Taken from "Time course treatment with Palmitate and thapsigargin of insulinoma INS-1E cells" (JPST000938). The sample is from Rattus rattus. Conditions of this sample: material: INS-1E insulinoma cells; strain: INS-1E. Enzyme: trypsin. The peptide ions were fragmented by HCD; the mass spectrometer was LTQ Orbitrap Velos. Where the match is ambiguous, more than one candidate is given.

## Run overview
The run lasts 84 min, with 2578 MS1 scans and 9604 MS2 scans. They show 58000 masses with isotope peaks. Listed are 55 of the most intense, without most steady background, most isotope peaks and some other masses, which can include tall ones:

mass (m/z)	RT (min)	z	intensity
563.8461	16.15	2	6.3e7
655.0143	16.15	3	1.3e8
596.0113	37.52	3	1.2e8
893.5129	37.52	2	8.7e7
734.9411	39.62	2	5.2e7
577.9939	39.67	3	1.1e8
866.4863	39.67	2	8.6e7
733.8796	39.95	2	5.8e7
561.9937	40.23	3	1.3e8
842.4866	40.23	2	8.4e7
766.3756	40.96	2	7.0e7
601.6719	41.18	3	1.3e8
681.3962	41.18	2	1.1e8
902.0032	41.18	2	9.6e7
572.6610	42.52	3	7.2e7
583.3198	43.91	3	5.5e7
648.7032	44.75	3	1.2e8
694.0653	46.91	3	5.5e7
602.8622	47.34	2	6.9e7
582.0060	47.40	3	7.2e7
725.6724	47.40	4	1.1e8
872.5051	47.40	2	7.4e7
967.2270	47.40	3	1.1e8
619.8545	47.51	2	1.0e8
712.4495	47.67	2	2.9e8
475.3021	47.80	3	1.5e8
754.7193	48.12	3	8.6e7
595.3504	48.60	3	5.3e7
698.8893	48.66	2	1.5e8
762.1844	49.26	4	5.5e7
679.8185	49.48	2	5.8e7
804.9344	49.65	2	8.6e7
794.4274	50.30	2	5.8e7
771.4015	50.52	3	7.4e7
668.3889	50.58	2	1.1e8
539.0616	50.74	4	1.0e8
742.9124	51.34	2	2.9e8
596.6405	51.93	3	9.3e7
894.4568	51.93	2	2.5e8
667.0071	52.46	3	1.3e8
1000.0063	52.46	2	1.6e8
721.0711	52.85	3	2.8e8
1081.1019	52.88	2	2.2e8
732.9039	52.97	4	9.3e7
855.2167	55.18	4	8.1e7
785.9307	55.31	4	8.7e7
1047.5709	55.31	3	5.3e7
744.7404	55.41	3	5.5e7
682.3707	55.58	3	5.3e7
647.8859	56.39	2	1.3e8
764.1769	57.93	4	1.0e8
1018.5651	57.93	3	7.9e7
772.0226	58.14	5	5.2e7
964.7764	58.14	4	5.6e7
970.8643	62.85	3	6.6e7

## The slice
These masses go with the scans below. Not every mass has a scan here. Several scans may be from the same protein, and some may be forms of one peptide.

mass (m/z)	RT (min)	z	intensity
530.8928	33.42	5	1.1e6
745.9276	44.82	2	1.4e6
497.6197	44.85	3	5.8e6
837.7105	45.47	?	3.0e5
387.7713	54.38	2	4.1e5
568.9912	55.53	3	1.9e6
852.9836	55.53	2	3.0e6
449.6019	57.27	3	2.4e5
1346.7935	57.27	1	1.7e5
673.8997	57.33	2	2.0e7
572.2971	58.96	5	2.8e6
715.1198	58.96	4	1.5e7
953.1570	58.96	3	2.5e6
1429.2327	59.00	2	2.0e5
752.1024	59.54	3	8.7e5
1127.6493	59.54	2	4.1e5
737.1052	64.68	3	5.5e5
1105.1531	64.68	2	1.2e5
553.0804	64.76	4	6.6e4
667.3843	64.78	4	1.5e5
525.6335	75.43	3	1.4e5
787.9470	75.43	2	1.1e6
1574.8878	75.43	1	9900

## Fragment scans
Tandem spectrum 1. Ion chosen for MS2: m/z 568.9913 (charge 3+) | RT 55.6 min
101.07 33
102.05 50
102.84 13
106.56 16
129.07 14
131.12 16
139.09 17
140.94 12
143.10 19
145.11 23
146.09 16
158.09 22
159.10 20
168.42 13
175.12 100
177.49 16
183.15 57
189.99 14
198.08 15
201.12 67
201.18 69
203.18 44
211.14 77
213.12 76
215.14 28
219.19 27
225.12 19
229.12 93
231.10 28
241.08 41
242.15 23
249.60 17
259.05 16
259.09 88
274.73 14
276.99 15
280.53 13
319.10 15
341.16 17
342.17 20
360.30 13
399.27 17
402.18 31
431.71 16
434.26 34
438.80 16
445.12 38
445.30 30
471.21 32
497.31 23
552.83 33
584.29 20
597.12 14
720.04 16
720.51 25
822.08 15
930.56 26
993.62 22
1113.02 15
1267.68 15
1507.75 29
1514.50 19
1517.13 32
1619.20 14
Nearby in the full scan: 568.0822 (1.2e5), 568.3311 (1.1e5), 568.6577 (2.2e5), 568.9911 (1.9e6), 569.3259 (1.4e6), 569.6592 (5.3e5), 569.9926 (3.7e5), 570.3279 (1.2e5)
Likeliest peptide: [Acetyl]-AVEELQC[Carbamidomethyl]IIK[iTRAQ8plex]R
Probability: 99%
Close rivals: none close
From: FKBP-associated protein, isoform CRA_a (Glmn, A6KPI8, Rattus norvegicus)
Marked peaks:
immonium Q: 101.07
immonium E: 102.05
y1-NH3: 158.09
y1: 175.12
b2: 213.12
b3: 342.17
int LQC[Carbamidomethyl]: 402.18
b4: 471.21
y5 2+: 497.31
y6-NH3 2+: 552.83
b5: 584.29
y3: 720.51
y5: 993.62

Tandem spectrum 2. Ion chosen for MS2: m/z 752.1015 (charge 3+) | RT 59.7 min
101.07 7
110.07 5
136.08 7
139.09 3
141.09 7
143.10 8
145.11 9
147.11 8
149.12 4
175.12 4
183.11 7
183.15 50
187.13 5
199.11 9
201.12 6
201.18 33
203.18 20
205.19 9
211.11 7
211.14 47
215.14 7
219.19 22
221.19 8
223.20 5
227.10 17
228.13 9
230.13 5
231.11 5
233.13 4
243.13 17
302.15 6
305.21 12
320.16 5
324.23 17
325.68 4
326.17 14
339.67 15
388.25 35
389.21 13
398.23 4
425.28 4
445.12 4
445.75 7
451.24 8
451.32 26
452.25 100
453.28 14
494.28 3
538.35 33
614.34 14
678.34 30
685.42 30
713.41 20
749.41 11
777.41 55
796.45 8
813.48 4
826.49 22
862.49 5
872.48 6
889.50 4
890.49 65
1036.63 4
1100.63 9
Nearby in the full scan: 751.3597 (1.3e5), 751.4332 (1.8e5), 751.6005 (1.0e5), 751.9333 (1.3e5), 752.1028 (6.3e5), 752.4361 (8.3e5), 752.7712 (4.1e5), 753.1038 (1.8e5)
Likeliest peptide: [iTRAQ8plex]-M[Oxidation]PEVIPILEVQFSK[iTRAQ8plex]
Probability: 99%
Close rivals: none close
From: Synaptosomal-associated protein 47 (Snap47, Q6P6S0, Rattus norvegicus)
Marked peaks:
immonium Q: 101.07
cleaved tag: 305.21
int IPI: 324.23
int PEV: 326.17
y4-H2O 2+: 398.23
y1: 451.32
b1: 452.25
y2: 538.35
b3-CH4SO: 614.34
b3: 678.34
y3: 685.42
b4-CH4SO: 713.41
a4: 749.41
b4: 777.41
y4-NH3: 796.45
y4: 813.48
b5-CH4SO: 826.49
a5: 862.49
b5-H2O: 872.48
b5: 890.49
b7-CH4SO: 1036.63
b7: 1100.63

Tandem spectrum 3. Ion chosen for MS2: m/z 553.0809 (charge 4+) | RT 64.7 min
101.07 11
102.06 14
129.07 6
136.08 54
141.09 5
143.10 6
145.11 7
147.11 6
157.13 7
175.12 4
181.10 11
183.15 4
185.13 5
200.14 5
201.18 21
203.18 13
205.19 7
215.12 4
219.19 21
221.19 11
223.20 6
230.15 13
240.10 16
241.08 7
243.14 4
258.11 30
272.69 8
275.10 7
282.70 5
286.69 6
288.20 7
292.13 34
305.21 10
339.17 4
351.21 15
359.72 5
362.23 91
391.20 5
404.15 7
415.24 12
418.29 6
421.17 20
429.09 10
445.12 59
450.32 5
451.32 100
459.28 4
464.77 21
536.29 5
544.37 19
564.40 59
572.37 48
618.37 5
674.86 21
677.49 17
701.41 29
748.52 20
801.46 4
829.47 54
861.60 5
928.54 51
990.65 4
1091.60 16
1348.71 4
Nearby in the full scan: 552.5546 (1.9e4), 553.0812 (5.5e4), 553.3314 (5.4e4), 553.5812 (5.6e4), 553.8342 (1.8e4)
Likeliest peptide: [iTRAQ8plex]-GPIEQVYQEIAILK[iTRAQ8plex]
Probability: 99%
Close rivals: none close
From: Calcium/calmodulin-dependent protein kinase kinase 2 (Camkk2, O88831, Rattus norvegicus)
Marked peaks:
immonium Q: 101.07
immonium E: 102.06
immonium Y: 136.08
int IA-CO: 157.13
int IA: 185.13
int EQ-H2O: 240.10
int IE: 243.14
int EQ: 258.11
y2 2+: 282.70
int YQ: 292.13
cleaved tag: 305.21
b1: 362.23
int QVY: 391.20
int YQE: 421.17
y1: 451.32
b2: 459.28
a3: 544.37
y2: 564.40
b3: 572.37
y3: 677.49
b4: 701.41
y4: 748.52
b5: 829.47
y5: 861.60
b6: 928.54
y6: 990.65
b7: 1091.60
b9: 1348.71

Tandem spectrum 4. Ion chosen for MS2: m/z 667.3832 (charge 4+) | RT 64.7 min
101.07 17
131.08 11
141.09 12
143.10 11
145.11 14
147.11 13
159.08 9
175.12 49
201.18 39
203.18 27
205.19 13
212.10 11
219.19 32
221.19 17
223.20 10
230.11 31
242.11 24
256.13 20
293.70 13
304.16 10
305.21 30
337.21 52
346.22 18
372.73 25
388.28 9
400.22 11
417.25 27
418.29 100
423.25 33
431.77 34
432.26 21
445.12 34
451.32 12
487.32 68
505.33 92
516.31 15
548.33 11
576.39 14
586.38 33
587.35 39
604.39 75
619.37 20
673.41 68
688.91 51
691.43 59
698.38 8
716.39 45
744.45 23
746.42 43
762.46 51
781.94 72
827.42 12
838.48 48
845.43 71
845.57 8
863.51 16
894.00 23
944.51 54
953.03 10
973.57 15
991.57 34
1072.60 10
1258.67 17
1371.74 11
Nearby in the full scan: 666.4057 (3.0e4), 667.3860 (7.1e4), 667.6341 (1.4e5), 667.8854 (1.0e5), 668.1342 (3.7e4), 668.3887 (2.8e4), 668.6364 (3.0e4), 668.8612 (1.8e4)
Likeliest peptide: [iTRAQ8plex]-LSVSATQLADK[iTRAQ8plex]VEEAVLER
Probability: 99%
Close rivals: none close
From: RIKEN cDNA 4933427D14 gene like (4933427D14Rikl, A0ABK0M017, Rattus norvegicus)
Marked peaks:
immonium Q: 101.07
int SA-CO: 131.08
int SA: 159.08
y1: 175.12
int TQ-H2O: 212.10
int TQ: 230.11
y2: 304.16
cleaved tag: 305.21
y3-NH3: 400.22
y3: 417.25
b1: 418.29
b2-H2O: 487.32
b2: 505.33
y4: 516.31
int DK[iTRAQ8plex]: 548.33
a3: 576.39
b3-H2O: 586.38
y5: 587.35
b3: 604.39
int ADK[iTRAQ8plex]: 619.37
b4-H2O: 673.41
y9 2+: 688.91
b4: 691.43
y6-H2O: 698.38
y6: 716.39
b5-H2O: 744.45
y10 2+: 746.42
b5: 762.46
y11 2+: 781.94
y7-H2O: 827.42
y12 2+: 838.48
y7: 845.43
b6: 863.51
y13-NH3 2+: 894.00
y8: 944.51
y14 2+: 953.03
b7-H2O: 973.57
b7: 991.57
y17-H2O 2+: 1072.60

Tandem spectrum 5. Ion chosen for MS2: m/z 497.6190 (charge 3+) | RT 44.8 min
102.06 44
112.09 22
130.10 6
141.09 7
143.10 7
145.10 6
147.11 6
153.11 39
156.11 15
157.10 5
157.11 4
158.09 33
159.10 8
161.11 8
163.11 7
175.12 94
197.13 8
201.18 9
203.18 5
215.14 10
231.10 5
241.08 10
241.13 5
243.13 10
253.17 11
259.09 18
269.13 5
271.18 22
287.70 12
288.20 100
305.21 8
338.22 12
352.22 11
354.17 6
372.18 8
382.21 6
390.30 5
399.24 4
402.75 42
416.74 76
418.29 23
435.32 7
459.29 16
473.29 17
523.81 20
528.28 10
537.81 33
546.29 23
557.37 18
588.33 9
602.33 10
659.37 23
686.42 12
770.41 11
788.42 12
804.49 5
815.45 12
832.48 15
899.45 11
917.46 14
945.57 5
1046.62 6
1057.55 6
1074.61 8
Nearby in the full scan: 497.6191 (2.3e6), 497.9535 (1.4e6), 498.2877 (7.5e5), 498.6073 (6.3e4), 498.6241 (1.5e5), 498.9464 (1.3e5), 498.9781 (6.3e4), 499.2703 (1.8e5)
Likeliest peptide: [iTRAQ8plex]-LREEIEELR
Probability: 99%
Close rivals: none close
From: General vesicular transport factor p115 (Uso1, P41542, Rattus norvegicus)
Marked peaks:
immonium E: 102.06
immonium R-NH3: 112.09
y1-H2O: 157.11
y1-NH3: 158.09
y1: 175.12
int EI-CO: 215.14
int EE-CO: 231.10
int EE-H2O: 241.08
int EI: 243.13
int EE: 259.09
y2-NH3: 271.18
b2 2+: 287.70
y2: 288.20
cleaved tag: 305.21
b3 2+: 352.22
int EEI-H2O: 354.17
int EEI: 372.18
a1: 390.30
y3-H2O: 399.24
b4 2+: 416.74
b1: 418.29
b5 2+: 473.29
y4-H2O: 528.28
b6 2+: 537.81
y4: 546.29
b2-NH3: 557.37
b7 2+: 602.33
y5: 659.37
b3-NH3: 686.42
y6-H2O: 770.41
y6: 788.42
a4: 804.49
b4-NH3: 815.45
b4: 832.48
y7-H2O: 899.45
y7: 917.46
b5: 945.57
a6: 1046.62
b6: 1074.61

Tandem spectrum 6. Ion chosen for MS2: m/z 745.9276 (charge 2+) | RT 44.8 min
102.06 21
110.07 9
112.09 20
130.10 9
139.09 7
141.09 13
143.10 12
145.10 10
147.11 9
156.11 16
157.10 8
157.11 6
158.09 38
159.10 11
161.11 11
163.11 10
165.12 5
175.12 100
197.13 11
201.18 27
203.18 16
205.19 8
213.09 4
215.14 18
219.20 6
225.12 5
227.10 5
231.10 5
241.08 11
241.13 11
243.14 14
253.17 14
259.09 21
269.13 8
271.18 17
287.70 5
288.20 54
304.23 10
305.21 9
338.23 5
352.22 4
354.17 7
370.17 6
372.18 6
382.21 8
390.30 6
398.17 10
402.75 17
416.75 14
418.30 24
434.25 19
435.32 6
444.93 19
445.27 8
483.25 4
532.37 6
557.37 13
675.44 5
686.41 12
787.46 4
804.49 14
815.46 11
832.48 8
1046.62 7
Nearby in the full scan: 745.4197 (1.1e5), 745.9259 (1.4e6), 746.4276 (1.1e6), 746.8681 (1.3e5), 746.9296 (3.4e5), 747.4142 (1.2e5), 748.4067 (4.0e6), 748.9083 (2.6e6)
Same neutral mass as scan 5, in a different charge state and at about the same time. Recurring here: that scan's b1, b4, b4 2+, y1 and y2.
Likeliest peptide: [iTRAQ8plex]-LREEIEELR
Probability: 99%
Close rivals: none close
From: General vesicular transport factor p115 (Uso1, P41542, Rattus norvegicus)
Marked peaks:
immonium E: 102.06
immonium R-NH3: 112.09
y1-H2O: 157.11
y1-NH3: 158.09
y1: 175.12
y2-NH3: 271.18
y2: 288.20
cleaved tag: 305.21
int EEI-H2O: 354.17
int EEI: 372.18
a1: 390.30
b4 2+: 416.75
b1: 418.30
b2-NH3: 557.37
a3: 675.44
b3-NH3: 686.41
a4: 804.49
b4-NH3: 815.46
b4: 832.48

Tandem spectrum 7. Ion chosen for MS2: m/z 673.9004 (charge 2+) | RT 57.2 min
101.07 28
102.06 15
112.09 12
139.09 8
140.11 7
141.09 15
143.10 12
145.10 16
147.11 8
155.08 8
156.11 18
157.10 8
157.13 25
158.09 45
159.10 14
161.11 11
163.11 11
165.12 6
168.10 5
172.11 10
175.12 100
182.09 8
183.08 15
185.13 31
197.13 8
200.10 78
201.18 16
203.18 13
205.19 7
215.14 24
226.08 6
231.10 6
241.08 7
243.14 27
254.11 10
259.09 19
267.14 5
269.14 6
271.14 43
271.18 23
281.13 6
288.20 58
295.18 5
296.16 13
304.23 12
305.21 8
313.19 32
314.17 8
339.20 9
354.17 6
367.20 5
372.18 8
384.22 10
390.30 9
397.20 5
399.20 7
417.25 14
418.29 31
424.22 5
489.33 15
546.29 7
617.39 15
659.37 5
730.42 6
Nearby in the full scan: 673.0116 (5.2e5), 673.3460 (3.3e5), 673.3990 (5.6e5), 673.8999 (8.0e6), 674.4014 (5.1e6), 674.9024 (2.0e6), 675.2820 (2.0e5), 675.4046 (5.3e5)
Likeliest peptide: [iTRAQ8plex]-IAQALEELR
Probability: 99%
Close rivals: none close
From: Lamin B2 (Lmnb2, A0A8I5ZMS1, Rattus norvegicus)
Marked peaks:
immonium Q: 101.07
immonium E: 102.06
immonium R-NH3: 112.09
y1-NH3: 158.09
y1: 175.12
int AQA: 271.14
y2-NH3: 271.18
y2: 288.20
int ALE-H2O: 296.16
cleaved tag: 305.21
int QAL: 313.19
int ALE: 314.17
int LEE-H2O: 354.17
int LEE: 372.18
int AQAL: 384.22
a1: 390.30
y3: 417.25
b1: 418.29
b2: 489.33
y4: 546.29
b3: 617.39
y5: 659.37
y6: 730.42

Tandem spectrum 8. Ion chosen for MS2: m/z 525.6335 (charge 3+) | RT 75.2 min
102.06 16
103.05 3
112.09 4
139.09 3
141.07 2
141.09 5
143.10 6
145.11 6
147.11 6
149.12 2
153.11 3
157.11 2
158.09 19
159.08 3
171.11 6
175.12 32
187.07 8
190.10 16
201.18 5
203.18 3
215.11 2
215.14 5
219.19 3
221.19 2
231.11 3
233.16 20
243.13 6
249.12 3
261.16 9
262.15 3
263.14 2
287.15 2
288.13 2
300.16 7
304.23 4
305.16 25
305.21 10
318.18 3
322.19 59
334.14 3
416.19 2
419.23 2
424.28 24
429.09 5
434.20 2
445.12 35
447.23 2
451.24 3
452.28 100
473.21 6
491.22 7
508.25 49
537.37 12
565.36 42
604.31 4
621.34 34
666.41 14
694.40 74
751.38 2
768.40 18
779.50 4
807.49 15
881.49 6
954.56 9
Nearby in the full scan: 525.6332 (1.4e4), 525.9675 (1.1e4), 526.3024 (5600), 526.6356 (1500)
Likeliest peptide: [iTRAQ8plex]-FLELFLGEFR
Probability: 99%
Close rivals: none close
From: Protein phosphatase 1E (Ppm1e, Q80Z30, Rattus norvegicus)
Marked peaks:
immonium E: 102.06
immonium R-NH3: 112.09
y1-H2O: 157.11
y1-NH3: 158.09
int GE-CO: 159.08
int LG: 171.11
y1: 175.12
int GE: 187.07
int LE-CO: 215.14
int LF-CO: 233.16
int LE: 243.13
int LF: 261.16
int LGE: 300.16
y2-NH3: 305.16
cleaved tag: 305.21
int FLG: 318.18
y2: 322.19
int GEF: 334.14
a1: 424.28
y3-NH3: 434.20
int FLGE: 447.23
b1: 452.28
y4-NH3: 491.22
y4: 508.25
a2: 537.37
b2: 565.36
y5-NH3: 604.31
y5: 621.34
a3: 666.41
b3: 694.40
y6-NH3: 751.38
y6: 768.40
a4: 779.50
b4: 807.49
y7: 881.49
b5: 954.56

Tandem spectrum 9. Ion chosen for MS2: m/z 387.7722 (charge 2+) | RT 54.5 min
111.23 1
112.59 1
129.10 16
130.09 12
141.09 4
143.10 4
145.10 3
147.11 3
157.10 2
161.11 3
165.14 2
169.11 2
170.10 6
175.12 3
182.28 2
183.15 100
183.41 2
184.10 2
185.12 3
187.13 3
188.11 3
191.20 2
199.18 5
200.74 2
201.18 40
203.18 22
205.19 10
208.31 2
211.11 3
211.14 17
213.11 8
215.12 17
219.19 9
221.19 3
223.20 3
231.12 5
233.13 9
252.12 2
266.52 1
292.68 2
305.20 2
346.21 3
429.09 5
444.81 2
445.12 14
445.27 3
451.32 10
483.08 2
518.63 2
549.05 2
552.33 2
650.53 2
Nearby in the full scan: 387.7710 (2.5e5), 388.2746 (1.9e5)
Likeliest peptide: unidentified

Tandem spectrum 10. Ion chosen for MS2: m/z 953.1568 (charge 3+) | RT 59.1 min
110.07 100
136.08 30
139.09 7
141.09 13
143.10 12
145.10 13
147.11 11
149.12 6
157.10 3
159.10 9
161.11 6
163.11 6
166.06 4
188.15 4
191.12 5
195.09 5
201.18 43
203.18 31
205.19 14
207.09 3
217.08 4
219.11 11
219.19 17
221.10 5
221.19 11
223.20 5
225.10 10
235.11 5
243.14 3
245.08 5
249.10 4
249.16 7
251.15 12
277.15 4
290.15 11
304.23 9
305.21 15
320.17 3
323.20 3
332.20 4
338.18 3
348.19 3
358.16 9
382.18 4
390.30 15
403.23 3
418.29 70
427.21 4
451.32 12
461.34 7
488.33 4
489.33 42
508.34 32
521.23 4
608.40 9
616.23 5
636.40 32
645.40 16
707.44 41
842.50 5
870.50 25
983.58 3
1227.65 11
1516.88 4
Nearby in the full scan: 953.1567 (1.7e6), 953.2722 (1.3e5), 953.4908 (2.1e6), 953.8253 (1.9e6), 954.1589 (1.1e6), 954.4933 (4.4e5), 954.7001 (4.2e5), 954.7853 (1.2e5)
Likeliest peptide: [iTRAQ8plex]-LAFAYLEDLHSEFDEQHGK[iTRAQ8plex]
Probability: 99%
Close rivals: none close
From: Vesicle-trafficking protein SEC22b (Sec22b, Q4KM74, Rattus norvegicus)
Marked peaks:
immonium H: 110.07
immonium Y: 136.08
int AF-CO: 191.12
int HG: 195.09
int HS-H2O: 207.09
int SE: 217.08
int AF: 219.11
int HS: 225.10
int AY: 235.11
int LE: 243.14
int ED: 245.08
int YL-CO: 249.16
int LH: 251.15
int YL: 277.15
int AFA: 290.15
cleaved tag: 305.21
int LHS-H2O: 320.17
y3 2+: 323.20
int LHS: 338.18
int AYL: 348.19
int LED: 358.16
int FAY: 382.18
a1: 390.30
b1: 418.29
y1: 451.32
a2: 461.34
b2: 489.33
y2: 508.34
int YLED: 521.23
a3: 608.40
b3: 636.40
y3: 645.40
b4: 707.44
a5: 842.50
b5: 870.50
b6: 983.58
b8: 1227.65

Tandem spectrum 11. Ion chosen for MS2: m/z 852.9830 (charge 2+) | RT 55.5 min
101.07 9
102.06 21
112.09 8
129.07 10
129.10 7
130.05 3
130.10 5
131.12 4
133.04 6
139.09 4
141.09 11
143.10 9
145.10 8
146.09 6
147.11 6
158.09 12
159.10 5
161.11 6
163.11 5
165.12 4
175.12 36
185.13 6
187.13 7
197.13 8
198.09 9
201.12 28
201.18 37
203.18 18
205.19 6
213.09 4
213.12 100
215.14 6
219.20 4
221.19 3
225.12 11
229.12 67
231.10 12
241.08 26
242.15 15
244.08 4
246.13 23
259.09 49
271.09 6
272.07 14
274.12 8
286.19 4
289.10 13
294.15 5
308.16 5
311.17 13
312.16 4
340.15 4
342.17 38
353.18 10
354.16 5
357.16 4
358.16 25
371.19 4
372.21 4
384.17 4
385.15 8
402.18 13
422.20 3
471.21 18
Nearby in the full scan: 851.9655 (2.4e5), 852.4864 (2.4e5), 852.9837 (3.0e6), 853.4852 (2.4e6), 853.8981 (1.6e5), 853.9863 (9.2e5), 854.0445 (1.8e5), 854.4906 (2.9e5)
The same neutral mass as scan 1, at another charge and at about the same time. Shared peaks include that scan's b2, b3, b4 and y1.
Likeliest peptide: [Acetyl]-AVEELQC[Carbamidomethyl]IIK[iTRAQ8plex]R
Probability: 90%
Close rivals: none close
From: FKBP-associated protein, isoform CRA_a (Glmn, A6KPI8, Rattus norvegicus)
Marked peaks:
immonium Q: 101.07
immonium E: 102.06
immonium R-NH3: 112.09
immonium C(cam): 133.04
y1-NH3: 158.09
y1: 175.12
a2: 185.13
b2: 213.12
int VEE-H2O: 340.15
b3: 342.17
int ELQ-H2O: 353.18
int VEE: 358.16
int ELQ: 371.19
int LQC[Carbamidomethyl]: 402.18
b4: 471.21

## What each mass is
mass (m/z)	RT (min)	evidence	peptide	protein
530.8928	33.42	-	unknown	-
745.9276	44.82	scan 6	[iTRAQ8plex]-LREEIEELR	Uso1
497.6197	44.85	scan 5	[iTRAQ8plex]-LREEIEELR	Uso1
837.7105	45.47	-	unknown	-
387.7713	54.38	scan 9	unknown	-
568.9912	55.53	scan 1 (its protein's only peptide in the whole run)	[Acetyl]-AVEELQC[Carbamidomethyl]IIK[iTRAQ8plex]R	Glmn (rests on one peptide)
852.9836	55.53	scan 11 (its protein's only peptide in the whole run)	[Acetyl]-AVEELQC[Carbamidomethyl]IIK[iTRAQ8plex]R	Glmn (rests on one peptide)
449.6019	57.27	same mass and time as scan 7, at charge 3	[iTRAQ8plex]-IAQALEELR	Lmnb2
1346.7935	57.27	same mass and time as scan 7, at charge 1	[iTRAQ8plex]-IAQALEELR	Lmnb2
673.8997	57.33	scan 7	[iTRAQ8plex]-IAQALEELR	Lmnb2
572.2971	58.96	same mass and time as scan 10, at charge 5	[iTRAQ8plex]-LAFAYLEDLHSEFDEQHGK[iTRAQ8plex]	Sec22b
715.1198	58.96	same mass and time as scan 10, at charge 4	[iTRAQ8plex]-LAFAYLEDLHSEFDEQHGK[iTRAQ8plex]	Sec22b
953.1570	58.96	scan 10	[iTRAQ8plex]-LAFAYLEDLHSEFDEQHGK[iTRAQ8plex]	Sec22b
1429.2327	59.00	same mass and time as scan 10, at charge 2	[iTRAQ8plex]-LAFAYLEDLHSEFDEQHGK[iTRAQ8plex]	Sec22b
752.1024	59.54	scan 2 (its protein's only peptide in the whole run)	[iTRAQ8plex]-M[Oxidation]PEVIPILEVQFSK[iTRAQ8plex]	Snap47 (rests on one peptide)
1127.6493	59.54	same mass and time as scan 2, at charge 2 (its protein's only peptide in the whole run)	[iTRAQ8plex]-M[Oxidation]PEVIPILEVQFSK[iTRAQ8plex]	Snap47 (rests on one peptide)
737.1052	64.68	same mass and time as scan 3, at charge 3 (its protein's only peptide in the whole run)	[iTRAQ8plex]-GPIEQVYQEIAILK[iTRAQ8plex]	Camkk2 (rests on one peptide)
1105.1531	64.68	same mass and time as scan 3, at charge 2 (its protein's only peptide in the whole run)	[iTRAQ8plex]-GPIEQVYQEIAILK[iTRAQ8plex]	Camkk2 (rests on one peptide)
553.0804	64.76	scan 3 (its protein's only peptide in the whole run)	[iTRAQ8plex]-GPIEQVYQEIAILK[iTRAQ8plex]	Camkk2 (rests on one peptide)
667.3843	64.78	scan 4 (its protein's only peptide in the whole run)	[iTRAQ8plex]-LSVSATQLADK[iTRAQ8plex]VEEAVLER	RIKEN cDNA 4933427D14 gene like (A0ABK0M017) (rests on one peptide)
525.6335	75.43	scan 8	[iTRAQ8plex]-FLELFLGEFR	Ppm1e
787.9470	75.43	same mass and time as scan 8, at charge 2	[iTRAQ8plex]-FLELFLGEFR	Ppm1e
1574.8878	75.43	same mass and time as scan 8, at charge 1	[iTRAQ8plex]-FLELFLGEFR	Ppm1e